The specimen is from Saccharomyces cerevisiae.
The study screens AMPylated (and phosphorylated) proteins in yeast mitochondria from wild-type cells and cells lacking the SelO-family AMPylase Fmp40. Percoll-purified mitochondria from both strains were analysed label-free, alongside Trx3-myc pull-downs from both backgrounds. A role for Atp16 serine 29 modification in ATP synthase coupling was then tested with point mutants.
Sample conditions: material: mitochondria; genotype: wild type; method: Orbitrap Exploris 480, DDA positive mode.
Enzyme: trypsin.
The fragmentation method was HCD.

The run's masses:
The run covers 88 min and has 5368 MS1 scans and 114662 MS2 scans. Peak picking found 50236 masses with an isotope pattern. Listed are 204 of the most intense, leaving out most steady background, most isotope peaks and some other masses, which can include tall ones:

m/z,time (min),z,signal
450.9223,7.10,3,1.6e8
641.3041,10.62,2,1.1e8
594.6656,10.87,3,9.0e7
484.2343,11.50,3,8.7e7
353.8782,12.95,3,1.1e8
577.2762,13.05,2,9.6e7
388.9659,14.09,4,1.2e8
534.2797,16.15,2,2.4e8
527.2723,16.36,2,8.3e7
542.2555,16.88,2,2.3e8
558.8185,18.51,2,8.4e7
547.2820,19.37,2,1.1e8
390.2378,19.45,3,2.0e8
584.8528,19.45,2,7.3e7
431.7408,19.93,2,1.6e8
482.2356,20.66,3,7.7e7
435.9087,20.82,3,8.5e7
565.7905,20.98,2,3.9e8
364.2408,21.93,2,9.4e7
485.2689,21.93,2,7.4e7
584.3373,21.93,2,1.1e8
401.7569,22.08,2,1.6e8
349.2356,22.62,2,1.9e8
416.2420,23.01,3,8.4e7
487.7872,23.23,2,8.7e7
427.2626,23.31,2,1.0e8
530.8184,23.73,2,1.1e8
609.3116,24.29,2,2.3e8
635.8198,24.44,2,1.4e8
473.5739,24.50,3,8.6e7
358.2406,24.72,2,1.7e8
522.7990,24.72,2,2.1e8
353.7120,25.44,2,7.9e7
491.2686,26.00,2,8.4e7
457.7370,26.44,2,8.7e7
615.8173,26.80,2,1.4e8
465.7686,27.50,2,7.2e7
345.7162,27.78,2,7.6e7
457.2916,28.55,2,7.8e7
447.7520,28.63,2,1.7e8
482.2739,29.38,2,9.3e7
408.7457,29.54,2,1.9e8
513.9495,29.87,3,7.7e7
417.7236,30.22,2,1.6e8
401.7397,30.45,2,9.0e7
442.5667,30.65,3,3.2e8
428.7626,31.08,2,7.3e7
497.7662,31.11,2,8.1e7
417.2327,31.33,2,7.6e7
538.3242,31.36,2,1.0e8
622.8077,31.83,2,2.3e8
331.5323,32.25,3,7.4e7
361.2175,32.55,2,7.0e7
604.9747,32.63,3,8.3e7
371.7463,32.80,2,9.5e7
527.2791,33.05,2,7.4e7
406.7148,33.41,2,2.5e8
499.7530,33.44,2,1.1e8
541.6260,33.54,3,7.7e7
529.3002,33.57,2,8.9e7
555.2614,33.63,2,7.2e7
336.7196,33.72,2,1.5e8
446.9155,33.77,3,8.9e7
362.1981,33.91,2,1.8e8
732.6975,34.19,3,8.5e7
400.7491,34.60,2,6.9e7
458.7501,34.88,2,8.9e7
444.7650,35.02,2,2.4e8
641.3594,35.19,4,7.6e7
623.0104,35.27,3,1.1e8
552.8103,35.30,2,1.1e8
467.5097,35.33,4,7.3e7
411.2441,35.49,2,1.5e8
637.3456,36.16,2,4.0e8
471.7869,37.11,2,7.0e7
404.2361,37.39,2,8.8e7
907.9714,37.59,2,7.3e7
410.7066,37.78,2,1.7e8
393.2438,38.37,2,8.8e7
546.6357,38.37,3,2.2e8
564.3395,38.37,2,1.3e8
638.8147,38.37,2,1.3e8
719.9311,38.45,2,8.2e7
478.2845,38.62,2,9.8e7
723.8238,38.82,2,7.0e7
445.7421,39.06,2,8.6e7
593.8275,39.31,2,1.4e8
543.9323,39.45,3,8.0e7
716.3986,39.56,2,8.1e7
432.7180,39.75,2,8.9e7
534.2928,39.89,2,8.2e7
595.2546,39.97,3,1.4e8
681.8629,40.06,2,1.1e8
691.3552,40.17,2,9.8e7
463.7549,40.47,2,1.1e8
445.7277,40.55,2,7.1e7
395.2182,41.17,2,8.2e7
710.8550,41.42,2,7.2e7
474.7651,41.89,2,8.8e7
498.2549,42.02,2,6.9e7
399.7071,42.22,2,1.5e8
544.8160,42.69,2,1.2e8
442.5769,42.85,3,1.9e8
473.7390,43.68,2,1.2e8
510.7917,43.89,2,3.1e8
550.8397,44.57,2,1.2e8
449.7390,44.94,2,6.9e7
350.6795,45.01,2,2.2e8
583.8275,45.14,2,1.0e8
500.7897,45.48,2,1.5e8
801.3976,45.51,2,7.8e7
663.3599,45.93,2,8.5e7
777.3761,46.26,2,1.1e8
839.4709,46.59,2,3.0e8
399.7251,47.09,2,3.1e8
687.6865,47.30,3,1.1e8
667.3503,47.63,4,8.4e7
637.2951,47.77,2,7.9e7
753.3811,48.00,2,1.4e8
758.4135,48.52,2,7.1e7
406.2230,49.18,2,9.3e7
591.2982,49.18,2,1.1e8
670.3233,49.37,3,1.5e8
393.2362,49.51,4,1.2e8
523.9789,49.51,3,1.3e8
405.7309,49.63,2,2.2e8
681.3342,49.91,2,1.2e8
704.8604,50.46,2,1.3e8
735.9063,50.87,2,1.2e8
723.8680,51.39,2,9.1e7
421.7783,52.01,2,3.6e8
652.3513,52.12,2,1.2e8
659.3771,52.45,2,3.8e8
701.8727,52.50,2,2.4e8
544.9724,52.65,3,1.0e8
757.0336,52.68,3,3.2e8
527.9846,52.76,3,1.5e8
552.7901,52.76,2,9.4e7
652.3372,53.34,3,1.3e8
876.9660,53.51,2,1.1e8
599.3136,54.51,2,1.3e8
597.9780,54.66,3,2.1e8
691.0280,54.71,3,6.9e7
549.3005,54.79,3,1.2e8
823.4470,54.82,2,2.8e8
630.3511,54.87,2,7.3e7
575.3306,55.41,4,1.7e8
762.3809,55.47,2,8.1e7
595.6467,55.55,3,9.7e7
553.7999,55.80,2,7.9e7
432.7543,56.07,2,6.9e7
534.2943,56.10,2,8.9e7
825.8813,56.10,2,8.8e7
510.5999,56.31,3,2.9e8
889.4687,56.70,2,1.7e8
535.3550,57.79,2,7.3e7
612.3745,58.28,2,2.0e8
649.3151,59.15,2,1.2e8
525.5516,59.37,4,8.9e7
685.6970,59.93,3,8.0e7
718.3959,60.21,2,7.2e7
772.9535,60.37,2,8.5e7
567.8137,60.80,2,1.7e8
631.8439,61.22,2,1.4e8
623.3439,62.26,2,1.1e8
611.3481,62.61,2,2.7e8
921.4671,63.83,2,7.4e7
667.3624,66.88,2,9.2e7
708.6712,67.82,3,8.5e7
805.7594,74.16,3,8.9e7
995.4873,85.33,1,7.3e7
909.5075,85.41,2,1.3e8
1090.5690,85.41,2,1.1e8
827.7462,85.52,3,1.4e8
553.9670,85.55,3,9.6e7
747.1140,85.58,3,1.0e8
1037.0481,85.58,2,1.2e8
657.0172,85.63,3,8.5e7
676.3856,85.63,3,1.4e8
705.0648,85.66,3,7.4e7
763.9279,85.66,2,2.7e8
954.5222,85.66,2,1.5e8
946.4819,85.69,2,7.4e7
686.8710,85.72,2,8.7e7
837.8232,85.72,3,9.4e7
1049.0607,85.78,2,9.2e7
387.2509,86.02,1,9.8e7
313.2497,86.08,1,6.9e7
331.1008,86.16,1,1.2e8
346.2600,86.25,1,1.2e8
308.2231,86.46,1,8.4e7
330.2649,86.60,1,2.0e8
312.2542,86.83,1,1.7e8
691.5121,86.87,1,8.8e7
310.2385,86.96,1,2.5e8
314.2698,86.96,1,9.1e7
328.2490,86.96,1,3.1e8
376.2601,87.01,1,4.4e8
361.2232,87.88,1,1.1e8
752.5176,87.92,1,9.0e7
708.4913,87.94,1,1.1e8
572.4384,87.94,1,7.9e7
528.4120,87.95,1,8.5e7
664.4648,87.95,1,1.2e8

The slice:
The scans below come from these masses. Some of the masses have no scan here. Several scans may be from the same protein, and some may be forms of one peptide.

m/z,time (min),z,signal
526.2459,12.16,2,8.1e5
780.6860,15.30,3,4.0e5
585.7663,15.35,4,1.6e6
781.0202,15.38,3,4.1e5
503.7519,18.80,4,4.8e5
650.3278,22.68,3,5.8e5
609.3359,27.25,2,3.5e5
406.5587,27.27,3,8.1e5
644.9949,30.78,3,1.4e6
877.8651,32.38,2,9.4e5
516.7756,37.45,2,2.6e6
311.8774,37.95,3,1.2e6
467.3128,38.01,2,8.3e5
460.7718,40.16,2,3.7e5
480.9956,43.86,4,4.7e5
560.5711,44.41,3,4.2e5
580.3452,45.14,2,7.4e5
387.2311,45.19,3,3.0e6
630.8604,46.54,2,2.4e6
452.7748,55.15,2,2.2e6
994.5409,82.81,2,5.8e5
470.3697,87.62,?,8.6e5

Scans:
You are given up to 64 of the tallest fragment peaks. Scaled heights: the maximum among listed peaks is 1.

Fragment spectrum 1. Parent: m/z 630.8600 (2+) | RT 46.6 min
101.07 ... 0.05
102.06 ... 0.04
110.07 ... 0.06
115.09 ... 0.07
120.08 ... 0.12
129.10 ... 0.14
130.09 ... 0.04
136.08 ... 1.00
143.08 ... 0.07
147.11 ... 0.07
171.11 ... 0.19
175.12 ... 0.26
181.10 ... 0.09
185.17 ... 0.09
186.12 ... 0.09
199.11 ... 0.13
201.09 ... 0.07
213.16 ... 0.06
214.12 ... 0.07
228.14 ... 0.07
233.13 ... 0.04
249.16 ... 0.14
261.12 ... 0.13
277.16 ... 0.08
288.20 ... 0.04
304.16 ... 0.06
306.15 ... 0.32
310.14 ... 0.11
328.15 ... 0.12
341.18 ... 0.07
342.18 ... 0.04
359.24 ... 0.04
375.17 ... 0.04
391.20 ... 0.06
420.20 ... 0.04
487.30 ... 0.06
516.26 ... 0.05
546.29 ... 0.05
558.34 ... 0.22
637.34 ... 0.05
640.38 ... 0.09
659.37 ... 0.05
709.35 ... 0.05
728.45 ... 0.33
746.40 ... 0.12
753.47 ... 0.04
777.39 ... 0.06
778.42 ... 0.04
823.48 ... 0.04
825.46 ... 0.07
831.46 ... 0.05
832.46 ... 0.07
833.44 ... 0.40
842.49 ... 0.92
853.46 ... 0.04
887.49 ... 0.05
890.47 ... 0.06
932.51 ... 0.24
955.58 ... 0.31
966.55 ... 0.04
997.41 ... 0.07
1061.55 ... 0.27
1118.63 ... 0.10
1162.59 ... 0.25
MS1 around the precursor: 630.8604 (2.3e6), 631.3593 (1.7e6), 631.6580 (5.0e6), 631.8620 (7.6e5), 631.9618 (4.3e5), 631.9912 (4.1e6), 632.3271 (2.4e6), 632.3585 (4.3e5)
Peak annotations:
175.12	y1
288.20	y2
359.24	y3
487.30	y4
558.34	y5
728.45	y7
842.49	y8
955.58	y9
1118.63	y10
143.08	b2
306.15	b3
825.46	y8-NH3
115.09	a2
171.11	VA internal
186.12	NV-CO internal
214.12	NV internal
228.14	LN internal
249.16	YL-CO internal
277.16	YL internal
342.18	AAQA internal
391.20	YLN internal
101.07	immonium Q
136.08	immonium Y
Proposed peptide: AAYLNVAAQAIR (confidence 0.99)

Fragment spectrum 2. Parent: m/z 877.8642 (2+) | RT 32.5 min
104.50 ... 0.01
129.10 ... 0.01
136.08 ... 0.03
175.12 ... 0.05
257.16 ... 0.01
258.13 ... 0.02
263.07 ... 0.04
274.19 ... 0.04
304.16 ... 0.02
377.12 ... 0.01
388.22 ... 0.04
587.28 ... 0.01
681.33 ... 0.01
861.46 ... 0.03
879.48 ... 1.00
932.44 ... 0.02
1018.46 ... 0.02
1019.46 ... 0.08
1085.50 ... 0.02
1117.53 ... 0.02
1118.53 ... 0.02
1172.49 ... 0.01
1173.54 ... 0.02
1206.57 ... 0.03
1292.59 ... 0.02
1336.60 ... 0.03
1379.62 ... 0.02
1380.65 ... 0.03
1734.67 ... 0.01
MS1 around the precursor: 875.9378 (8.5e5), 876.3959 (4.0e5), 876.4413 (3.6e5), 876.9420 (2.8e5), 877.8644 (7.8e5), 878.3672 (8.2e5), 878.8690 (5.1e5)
Peak annotations:
175.12	y1
304.16	y2
681.33	y5
1018.46	y8
1117.53	y9
263.07	b2
377.12	b3
136.08	immonium Y
1118.53	y9 iso1
Proposed peptide: M[Oxidation]DNSSSVSSYTFEER (confidence 0.90)

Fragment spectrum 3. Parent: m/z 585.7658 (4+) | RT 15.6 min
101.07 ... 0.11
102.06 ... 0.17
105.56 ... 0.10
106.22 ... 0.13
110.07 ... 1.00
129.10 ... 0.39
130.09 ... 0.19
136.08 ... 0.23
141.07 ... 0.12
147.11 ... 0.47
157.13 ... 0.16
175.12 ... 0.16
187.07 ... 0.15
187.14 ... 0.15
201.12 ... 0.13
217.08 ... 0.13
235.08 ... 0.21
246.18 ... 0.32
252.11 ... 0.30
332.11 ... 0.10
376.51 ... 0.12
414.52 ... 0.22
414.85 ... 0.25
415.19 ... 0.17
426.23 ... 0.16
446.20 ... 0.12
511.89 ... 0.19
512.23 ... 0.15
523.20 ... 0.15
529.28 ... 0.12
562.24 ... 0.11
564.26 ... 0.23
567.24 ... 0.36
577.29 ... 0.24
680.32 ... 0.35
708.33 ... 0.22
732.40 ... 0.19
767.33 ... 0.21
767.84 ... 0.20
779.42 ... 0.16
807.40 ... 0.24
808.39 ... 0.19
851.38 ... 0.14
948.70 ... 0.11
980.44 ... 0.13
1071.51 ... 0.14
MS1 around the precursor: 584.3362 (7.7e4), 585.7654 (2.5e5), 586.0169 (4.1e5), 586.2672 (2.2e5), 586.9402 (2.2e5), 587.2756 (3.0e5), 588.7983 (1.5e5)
Peak annotations:
147.11	y1
246.18	y2
577.29	y5
708.33	y6
807.40	y7
252.11	b2
564.26	b11++
376.51	b11+++
414.52	b12+++
767.33	b14++
511.89	b14+++
129.10	y1-H2O
130.09	y1-NH3
235.08	b2-NH3
562.24	b6-H2O
217.08	SE internal
102.06	immonium E
110.07	immonium H
136.08	immonium Y
414.85	b12+++ iso1
Proposed peptide: NHGSSPHSSVHNYEVMSEDVK (confidence 0.90)

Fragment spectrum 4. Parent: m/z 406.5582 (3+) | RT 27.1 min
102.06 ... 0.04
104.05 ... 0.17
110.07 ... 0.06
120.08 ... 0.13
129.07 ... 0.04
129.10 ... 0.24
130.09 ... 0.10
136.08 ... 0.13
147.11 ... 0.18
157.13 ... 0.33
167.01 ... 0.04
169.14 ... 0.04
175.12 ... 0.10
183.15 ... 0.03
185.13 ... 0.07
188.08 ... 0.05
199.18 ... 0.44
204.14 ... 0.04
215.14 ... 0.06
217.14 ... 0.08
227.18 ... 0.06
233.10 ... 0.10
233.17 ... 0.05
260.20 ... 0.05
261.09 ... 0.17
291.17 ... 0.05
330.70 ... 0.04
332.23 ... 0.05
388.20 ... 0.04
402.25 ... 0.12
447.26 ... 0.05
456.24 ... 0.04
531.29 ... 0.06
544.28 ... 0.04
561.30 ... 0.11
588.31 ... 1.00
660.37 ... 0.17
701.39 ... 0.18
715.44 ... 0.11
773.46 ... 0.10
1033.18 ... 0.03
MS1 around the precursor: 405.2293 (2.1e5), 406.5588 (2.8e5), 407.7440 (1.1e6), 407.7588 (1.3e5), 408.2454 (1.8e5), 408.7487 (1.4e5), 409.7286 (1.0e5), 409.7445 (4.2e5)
Peak annotations:
147.11	y1
204.14	y2
332.23	y3
447.26	y4
561.30	y5
660.37	y6
773.46	y7
185.13	b2
129.10	y1-H2O
130.09	y1-NH3
544.28	y5-NH3
157.13	a2
102.06	immonium E
104.05	immonium M
Proposed peptide: ALMEIVNDKGK (confidence 0.99)

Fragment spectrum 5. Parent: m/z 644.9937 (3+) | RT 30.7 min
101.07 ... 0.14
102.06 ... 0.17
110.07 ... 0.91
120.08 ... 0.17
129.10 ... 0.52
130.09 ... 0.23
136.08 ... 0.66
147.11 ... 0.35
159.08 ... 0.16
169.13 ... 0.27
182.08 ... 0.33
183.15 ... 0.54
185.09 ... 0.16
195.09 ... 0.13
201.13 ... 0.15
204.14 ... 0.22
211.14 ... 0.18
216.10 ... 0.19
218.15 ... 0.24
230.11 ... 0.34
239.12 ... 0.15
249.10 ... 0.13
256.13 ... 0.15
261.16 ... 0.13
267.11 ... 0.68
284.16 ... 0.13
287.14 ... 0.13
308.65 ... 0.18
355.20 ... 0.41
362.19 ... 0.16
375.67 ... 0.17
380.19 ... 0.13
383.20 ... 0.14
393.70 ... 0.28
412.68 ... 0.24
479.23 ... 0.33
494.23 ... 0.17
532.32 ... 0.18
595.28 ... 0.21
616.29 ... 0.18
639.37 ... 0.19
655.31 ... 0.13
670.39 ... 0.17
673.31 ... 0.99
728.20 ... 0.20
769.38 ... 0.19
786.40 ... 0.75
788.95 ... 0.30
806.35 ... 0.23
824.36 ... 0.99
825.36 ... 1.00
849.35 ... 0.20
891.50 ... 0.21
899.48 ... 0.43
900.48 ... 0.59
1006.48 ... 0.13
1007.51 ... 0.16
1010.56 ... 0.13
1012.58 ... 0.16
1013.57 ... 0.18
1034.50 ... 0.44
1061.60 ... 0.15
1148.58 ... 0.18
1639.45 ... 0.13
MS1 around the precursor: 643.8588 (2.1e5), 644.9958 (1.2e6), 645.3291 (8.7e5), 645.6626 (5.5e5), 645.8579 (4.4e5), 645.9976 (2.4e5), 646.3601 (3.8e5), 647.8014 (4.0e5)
Peak annotations:
147.11	y1
204.14	y2
261.16	y3
479.23	y5
616.29	y6
308.65	y6++
673.31	y7
786.40	y8
393.70	y8++
899.48	y9
267.11	b2
380.19	b3
494.23	b4
595.28	b5
824.36	b8
412.68	b8++
1034.50	b10
129.10	y1-H2O
130.09	y1-NH3
249.10	b2-H2O
362.19	b3-H2O
806.35	b8-H2O
239.12	a2
183.15	PI-CO internal
195.09	GH internal
211.14	PI internal
216.10	NT internal
102.06	immonium E
110.07	immonium H
825.36	b8 iso1
Proposed peptide: HELNTN[Deamidated]GGPIIIGHSMGGK (confidence 0.90)

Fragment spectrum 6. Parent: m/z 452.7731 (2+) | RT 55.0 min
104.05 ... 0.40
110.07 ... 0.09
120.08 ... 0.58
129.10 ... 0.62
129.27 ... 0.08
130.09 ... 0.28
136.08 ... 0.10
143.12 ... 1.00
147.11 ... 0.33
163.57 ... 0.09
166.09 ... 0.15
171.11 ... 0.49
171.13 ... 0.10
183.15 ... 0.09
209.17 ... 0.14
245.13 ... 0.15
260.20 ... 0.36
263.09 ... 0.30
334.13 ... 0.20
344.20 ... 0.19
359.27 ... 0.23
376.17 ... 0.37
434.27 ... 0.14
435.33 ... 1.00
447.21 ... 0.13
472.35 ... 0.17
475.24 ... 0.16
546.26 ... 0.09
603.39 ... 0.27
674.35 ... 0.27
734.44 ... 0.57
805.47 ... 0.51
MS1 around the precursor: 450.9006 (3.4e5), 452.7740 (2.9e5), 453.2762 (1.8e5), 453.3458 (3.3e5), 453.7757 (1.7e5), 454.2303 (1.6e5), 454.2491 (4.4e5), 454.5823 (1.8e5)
Peak annotations:
147.11	y1
260.20	y2
359.27	y3
472.35	y4
603.39	y5
734.44	y6
805.47	y7
171.11	b2
129.10	y1-H2O
130.09	y1-NH3
143.12	a2
245.13	ML internal
263.09	MM internal
334.13	AMM internal
344.20	MLV internal
376.17	MML internal
447.21	AMML internal
104.05	immonium M
Proposed peptide: VAMMLVLK (confidence 0.99)

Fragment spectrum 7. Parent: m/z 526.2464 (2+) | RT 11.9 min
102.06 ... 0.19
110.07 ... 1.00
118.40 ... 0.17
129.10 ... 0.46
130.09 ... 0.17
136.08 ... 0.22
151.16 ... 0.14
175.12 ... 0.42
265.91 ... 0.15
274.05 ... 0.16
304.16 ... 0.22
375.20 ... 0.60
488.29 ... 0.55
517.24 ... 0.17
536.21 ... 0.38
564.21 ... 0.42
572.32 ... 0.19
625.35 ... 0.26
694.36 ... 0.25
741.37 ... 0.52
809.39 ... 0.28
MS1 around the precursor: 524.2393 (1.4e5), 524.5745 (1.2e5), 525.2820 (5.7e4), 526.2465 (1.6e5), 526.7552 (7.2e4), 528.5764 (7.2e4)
Peak annotations:
175.12	y1
304.16	y2
375.20	y3
488.29	y4
625.35	y5
564.21	b5
536.21	a5
517.24	prec-H2O++
102.06	immonium E
110.07	immonium H
Proposed peptide: [Gln->pyro-Glu]-QADEHLAER (confidence 0.99)

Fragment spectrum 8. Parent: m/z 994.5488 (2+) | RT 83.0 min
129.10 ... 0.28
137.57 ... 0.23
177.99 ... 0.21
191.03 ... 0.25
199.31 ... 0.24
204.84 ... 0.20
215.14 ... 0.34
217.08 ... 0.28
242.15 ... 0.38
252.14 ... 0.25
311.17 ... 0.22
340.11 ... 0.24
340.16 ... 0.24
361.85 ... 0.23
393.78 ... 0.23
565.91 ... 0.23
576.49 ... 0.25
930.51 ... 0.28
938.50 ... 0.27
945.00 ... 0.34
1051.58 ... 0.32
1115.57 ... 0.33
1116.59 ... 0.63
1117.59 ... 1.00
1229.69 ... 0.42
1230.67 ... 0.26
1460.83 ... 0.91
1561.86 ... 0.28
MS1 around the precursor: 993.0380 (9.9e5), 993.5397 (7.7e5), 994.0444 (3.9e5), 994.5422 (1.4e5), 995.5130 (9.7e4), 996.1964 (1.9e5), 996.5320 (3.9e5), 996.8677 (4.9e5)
Peak annotations:
1117.59	y10
1230.67	y11
311.17	b4
Proposed peptide: AAAPTVVFLDELDSIAKAR picked at isotope +1 (confidence 0.60) or anything else (confidence 0.40)

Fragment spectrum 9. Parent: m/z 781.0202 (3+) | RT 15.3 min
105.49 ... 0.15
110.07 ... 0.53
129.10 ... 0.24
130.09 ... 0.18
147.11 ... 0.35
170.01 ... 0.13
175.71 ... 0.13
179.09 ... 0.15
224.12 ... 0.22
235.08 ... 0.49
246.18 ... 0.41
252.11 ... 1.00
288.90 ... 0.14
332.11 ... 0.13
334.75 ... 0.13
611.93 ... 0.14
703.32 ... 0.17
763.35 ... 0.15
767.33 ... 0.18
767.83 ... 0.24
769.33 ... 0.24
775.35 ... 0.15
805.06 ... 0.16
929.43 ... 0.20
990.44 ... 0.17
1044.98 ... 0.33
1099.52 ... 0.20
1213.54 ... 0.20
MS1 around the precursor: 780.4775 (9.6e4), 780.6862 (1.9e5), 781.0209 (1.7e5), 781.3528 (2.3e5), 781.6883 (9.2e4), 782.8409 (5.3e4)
Peak annotations:
147.11	y1
246.18	y2
1213.54	y10
929.43	y16++
1044.98	y19++
252.11	b2
990.44	b10
767.33	b14++
129.10	y1-H2O
130.09	y1-NH3
235.08	b2-NH3
224.12	a2
332.11	SED internal
110.07	immonium H
767.83	b14++ iso1
Proposed peptide: NHGSSPHSSVHNYEVMSEDVK picked at isotope +1 (confidence 0.90)

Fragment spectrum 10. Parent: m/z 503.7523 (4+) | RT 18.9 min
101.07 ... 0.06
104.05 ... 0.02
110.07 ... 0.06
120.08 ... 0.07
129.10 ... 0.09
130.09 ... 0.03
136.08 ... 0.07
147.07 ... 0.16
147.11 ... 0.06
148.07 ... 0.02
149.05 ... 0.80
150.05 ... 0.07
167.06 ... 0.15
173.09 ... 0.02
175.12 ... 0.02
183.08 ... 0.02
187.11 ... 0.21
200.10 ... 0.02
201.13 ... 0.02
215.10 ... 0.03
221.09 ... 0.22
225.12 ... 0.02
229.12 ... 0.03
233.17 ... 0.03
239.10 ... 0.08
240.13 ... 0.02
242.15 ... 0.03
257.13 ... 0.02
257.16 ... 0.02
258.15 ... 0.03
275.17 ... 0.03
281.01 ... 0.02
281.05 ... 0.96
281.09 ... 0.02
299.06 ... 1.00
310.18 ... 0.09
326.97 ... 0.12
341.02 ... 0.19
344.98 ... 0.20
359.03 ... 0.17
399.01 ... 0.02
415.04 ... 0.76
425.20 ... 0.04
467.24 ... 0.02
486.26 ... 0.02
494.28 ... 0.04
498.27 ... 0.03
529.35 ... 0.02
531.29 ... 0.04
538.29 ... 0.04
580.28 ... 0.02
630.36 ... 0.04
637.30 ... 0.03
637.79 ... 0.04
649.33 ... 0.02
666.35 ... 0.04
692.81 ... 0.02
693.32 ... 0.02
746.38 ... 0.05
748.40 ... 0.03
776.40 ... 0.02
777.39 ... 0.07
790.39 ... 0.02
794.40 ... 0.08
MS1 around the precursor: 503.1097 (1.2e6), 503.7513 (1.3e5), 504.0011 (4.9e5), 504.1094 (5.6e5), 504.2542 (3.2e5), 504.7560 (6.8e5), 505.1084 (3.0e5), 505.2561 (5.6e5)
Peak annotations:
147.11	y1
310.18	y2
790.39	y6
580.28	y9++
637.30	y10++
425.20	y10+++
242.15	b2
498.27	b5
129.10	y1-H2O
130.09	y1-NH3
692.81	y11-NH3++
225.12	b2-NH3
101.07	immonium Q
104.05	immonium M
110.07	immonium H
136.08	immonium Y
693.32	y11-NH3++ iso1
Proposed peptide: LQAQGLQNMTHQSQHYK (confidence 0.90)

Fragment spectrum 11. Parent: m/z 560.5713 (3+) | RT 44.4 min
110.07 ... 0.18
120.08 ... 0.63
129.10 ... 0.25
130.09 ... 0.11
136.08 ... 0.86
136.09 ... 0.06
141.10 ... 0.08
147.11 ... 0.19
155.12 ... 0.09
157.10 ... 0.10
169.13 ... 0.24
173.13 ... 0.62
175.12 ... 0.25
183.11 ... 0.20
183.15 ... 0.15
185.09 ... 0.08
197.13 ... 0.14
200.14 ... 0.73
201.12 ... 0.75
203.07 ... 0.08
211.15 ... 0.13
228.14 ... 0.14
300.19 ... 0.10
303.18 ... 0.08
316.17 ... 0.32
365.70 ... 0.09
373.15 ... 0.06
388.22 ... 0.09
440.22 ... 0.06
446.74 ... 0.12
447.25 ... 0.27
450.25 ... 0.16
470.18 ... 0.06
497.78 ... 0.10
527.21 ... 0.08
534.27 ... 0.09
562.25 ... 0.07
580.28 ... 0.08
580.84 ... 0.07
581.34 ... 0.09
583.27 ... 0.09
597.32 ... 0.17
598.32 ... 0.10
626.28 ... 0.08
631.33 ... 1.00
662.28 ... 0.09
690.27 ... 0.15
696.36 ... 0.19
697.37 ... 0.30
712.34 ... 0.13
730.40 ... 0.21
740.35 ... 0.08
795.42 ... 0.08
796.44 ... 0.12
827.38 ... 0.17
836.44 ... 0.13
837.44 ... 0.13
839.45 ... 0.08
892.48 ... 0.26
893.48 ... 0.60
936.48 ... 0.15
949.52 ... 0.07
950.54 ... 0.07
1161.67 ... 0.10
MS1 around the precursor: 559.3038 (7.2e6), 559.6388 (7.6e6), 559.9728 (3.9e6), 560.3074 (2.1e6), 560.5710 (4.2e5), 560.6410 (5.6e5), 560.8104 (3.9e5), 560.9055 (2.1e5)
Peak annotations:
175.12	y1
303.18	y2
450.25	y3
597.32	y4
712.34	y5
827.38	y6
470.18	b5
527.21	b6
690.27	b7
580.28	y4-NH3
110.07	immonium H
120.08	immonium F
136.08	immonium Y
Proposed peptide: M[Oxidation]GHGAGYYDDFFQR (confidence 0.99)
Likely co-fragmented peptide: NLPVLSGYEK, charge 2, m/z 560.31; its peaks: y1 147.11, b2 228.14, y5 583.27, y6 696.36, y7 795.42, y8 892.48

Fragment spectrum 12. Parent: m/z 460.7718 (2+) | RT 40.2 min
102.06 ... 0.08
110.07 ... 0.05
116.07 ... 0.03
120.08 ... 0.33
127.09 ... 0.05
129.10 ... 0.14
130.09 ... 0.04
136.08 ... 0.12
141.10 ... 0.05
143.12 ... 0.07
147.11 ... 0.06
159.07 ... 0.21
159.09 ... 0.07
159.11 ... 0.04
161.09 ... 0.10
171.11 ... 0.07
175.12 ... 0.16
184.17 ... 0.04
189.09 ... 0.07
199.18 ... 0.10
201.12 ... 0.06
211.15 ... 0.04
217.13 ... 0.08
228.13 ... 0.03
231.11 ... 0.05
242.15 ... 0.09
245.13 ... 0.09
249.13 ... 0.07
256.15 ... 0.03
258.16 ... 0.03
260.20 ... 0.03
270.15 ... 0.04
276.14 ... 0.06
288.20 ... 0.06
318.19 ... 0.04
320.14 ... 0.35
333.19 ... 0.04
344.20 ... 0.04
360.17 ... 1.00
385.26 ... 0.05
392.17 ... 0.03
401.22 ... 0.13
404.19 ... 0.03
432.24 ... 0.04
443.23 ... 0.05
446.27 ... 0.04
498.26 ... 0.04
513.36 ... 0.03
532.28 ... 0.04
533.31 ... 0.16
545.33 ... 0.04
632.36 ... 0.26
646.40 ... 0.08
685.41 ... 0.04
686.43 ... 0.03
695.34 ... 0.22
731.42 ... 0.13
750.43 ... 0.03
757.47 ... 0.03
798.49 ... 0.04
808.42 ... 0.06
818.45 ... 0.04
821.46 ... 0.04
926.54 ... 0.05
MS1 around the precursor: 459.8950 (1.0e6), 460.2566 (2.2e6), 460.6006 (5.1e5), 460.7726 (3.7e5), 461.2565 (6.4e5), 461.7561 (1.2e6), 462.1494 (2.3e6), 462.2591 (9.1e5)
Against scan 6, the neutral mass is about 16.00 Da heavier. Recurring here: scan 6's b2, y1 and y2. Moved by the same mass: scan 6's y6 to 750.43, y7 to 821.46.
Peak annotations:
147.11	y1
260.20	y2
750.43	y6
821.46	y7
171.11	b2
129.10	y1-H2O
130.09	y1-NH3
686.43	y6-CH4SO
757.47	y7-CH4SO
143.12	a2
Proposed peptide: VAMM[Oxidation]LVLK (confidence 0.50) or VAM[Oxidation]MLVLK (confidence 0.35)
Likely co-fragmented peptide: TSVSLAWR, charge 2, m/z 460.26; its peaks: y1 175.12, b2 189.09, y4 545.33, y5 632.36, y6 731.42, y7 818.45

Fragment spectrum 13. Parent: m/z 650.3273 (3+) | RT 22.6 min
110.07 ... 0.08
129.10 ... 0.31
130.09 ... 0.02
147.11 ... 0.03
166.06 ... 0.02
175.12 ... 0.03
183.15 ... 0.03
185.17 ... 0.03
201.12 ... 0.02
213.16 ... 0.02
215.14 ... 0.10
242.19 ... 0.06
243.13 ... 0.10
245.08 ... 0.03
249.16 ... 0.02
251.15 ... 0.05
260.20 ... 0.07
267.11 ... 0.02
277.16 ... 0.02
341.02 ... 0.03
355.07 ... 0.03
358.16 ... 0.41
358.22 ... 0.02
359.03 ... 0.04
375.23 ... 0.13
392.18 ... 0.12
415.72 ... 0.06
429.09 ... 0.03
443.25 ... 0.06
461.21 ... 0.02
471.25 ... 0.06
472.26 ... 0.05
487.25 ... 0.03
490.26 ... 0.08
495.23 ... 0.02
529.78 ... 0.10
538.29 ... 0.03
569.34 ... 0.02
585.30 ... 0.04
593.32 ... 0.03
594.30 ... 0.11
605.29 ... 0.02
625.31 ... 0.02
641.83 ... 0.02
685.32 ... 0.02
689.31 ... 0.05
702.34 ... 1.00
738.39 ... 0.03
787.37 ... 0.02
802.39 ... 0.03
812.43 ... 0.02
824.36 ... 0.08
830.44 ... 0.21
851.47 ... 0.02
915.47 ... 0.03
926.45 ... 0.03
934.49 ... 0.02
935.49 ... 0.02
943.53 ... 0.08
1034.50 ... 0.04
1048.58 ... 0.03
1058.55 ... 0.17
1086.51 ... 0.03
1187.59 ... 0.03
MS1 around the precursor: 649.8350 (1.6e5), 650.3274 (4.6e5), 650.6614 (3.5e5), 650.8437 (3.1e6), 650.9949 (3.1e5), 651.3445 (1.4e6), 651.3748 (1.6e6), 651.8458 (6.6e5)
Compared with scan 5, the neutral mass is about 16.00 Da heavier. Recurring here: scan 5's b2, b8, b10 and y1. Shifted by that mass: scan 5's y5 to 495.23, y7 to 689.31, y8 to 802.39, y9 to 915.47.
Peak annotations:
147.11	y1
495.23	y5
689.31	y7
802.39	y8
915.47	y9
267.11	b2
824.36	b8
461.21	b9++
1034.50	b10
129.10	y1-H2O
130.09	y1-NH3
625.31	y7-CH4SO
738.39	y8-CH4SO
851.47	y9-CH4SO
110.07	immonium H
Proposed peptide: HELNTN[Deamidated]GGPIIIGHSM[Oxidation]GGK (confidence 0.70) or HELN[Deamidated]TNGGPIIIGHSM[Oxidation]GGK (confidence 0.10) or anything else (confidence 0.20)

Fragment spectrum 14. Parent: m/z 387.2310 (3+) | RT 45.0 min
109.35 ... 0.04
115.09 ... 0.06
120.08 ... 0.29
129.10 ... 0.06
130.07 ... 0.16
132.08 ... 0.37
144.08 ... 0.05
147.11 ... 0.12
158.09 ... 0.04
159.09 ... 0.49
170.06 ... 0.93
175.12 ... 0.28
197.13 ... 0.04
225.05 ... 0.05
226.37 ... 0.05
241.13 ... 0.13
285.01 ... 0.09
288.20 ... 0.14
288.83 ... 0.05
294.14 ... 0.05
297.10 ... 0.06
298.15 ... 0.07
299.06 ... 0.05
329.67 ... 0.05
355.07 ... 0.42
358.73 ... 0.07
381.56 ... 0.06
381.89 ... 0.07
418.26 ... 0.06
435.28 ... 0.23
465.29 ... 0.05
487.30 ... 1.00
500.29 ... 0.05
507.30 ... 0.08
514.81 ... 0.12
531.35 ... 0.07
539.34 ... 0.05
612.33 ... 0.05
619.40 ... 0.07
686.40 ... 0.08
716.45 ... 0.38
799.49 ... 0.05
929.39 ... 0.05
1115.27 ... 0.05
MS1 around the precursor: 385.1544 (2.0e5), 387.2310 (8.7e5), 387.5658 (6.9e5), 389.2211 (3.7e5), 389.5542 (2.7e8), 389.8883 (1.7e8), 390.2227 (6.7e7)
Peak annotations:
175.12	y1
288.20	y2
435.28	y3
619.40	y5
716.45	y6
358.73	y6++
487.30	y8++
612.33	b5
158.09	y1-NH3
298.15	b5-NH3++
381.56	prec-NH3+++
120.08	immonium F
159.09	immonium W
381.89	prec-NH3+++ iso1
Proposed peptide: WTRPALFIR (confidence 0.99)

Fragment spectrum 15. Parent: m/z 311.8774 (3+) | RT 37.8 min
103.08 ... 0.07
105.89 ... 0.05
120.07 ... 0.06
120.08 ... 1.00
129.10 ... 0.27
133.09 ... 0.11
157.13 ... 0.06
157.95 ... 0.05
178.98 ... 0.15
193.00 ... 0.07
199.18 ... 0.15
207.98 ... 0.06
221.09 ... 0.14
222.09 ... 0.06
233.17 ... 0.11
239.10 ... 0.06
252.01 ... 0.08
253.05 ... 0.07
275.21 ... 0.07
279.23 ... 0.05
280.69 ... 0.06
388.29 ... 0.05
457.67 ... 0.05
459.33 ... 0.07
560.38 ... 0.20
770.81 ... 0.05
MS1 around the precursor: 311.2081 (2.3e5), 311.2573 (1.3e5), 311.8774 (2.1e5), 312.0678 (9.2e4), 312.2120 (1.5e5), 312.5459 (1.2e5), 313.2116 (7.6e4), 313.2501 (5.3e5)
Peak annotations:
275.21	y2
388.29	y3
459.33	y4
560.38	y5
280.69	y5++
129.10	y1-H2O
233.17	a2
120.08	immonium F
Proposed peptide: FLLTALKK (confidence 0.98)

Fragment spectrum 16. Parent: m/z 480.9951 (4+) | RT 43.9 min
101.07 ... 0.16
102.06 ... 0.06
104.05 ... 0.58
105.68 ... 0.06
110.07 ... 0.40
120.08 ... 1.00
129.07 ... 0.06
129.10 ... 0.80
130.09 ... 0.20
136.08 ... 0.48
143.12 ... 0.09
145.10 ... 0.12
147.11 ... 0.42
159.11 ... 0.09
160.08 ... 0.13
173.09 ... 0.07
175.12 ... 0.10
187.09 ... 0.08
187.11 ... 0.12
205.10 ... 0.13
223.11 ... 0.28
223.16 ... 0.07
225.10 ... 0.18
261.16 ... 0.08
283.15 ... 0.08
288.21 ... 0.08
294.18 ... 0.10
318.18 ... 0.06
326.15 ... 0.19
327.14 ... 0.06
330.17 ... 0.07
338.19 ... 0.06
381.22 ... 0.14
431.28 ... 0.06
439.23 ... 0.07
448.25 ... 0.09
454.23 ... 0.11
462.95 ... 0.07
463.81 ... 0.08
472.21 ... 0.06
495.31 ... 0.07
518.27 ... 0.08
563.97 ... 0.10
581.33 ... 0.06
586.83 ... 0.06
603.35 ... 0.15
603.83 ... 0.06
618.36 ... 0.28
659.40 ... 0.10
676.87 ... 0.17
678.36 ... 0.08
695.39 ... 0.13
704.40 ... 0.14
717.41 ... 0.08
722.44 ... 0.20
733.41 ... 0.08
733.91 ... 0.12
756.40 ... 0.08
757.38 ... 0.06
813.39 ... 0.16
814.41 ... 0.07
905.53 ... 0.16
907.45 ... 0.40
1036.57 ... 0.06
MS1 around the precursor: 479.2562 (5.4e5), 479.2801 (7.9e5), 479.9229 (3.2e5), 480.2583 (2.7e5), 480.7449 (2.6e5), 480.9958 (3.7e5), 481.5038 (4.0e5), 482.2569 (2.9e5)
Peak annotations: -
Proposed peptide: none found

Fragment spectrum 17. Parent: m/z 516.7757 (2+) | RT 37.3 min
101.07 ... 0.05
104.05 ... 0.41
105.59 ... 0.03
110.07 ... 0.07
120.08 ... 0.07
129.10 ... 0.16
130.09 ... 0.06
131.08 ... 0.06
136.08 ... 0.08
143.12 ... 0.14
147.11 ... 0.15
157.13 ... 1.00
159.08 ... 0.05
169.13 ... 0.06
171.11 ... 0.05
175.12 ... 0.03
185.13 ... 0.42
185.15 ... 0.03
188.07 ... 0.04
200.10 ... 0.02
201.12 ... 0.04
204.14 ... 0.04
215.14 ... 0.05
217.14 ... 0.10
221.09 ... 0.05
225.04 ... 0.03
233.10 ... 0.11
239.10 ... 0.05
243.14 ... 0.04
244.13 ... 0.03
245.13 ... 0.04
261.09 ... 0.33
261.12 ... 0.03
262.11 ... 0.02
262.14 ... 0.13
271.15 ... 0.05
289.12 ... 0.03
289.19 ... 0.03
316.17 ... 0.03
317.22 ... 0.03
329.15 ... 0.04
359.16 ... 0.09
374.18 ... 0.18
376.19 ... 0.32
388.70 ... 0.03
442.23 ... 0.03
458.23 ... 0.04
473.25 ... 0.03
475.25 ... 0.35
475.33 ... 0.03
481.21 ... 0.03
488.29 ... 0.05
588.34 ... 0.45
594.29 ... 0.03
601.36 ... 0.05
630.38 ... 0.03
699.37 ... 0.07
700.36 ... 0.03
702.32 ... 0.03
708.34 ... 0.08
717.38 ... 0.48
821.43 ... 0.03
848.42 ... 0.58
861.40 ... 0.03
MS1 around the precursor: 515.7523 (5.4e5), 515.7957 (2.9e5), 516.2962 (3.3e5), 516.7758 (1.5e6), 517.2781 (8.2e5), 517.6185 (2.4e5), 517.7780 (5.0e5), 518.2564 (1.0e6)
Against scan 4, this peptide measures about 185.12 Da lighter. Recurring here: that scan's b2 and y1. Shifted by that mass: that scan's y4 to 262.14 (y2 here), y5 to 376.19 (y3 here), y6 to 475.25 (y4 here), y7 to 588.34 (y5 here).
Peak annotations:
147.11	y1
262.14	y2
376.19	y3
475.25	y4
588.34	y5
717.38	y6
848.42	y7
185.13	b2
316.17	b3
129.10	y1-H2O
130.09	y1-NH3
244.13	y2-H2O
359.16	y3-NH3
458.23	y4-NH3
699.37	y6-H2O
157.13	a2
215.14	EI-CO internal
217.14	LM-CO internal
233.10	ME-CO internal
243.14	EI internal
245.13	LM internal
261.09	ME internal
329.15	VND internal
374.18	LME internal
442.23	IVND internal
473.25	MEIV internal
104.05	immonium M
Proposed peptide: ALMEIVNDK (confidence 0.99)
Likely co-fragmented peptide: IDHDLNLQLAQAAK, charge 3, m/z 517.28; its peaks: y3 289.19, b4 481.21, y5 488.29, b5 594.29, b6 708.34

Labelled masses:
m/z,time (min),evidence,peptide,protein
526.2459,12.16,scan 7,[Gln->pyro-Glu]-QADEHLAER,IMO32
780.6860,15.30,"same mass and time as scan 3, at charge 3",NHGSSPHSSVHNYEVMSEDVK,IMO32
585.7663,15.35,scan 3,NHGSSPHSSVHNYEVMSEDVK,IMO32
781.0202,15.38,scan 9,NHGSSPHSSVHNYEVMSEDVK picked at isotope +1,IMO32
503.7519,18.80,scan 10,LQAQGLQNMTHQSQHYK,YEA6
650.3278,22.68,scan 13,HELNTN[Deamidated]GGPIIIGHSM[Oxidation]GGK (site uncertain),IMO32
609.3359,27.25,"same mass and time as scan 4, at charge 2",ALMEIVNDKGK,IMO32
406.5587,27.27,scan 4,ALMEIVNDKGK,IMO32
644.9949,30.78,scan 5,HELNTN[Deamidated]GGPIIIGHSMGGK,IMO32
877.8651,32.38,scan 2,M[Oxidation]DNSSSVSSYTFEER,IMO32
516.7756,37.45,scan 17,ALMEIVNDK,IMO32
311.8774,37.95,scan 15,FLLTALKK,IMO32
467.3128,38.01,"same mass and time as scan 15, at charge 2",FLLTALKK,IMO32
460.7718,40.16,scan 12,VAMM[Oxidation]LVLK (site uncertain),IMO32
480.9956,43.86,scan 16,no label,-
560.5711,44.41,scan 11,M[Oxidation]GHGAGYYDDFFQR,FAU1
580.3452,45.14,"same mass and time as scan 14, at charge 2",WTRPALFIR,IMO32
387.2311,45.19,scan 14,WTRPALFIR,IMO32
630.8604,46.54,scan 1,AAYLNVAAQAIR,ATP15
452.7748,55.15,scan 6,VAMMLVLK,IMO32
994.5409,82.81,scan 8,AAAPTVVFLDELDSIAKAR picked at isotope +1 (uncertain),"CDC48, if the peptide is right"
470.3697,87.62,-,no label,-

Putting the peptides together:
- Scans 2, 3, 4, 5, 6, 7, 9, 12, 13, 14, 15 and 17: 9 peptides of Probable alcohol acetyltransferase (IMO32, P53219). These scans cover residues 112-132, 138-164, 194-204, 211-219, 229-236, 239-253 and 280-288 of its 342 residues.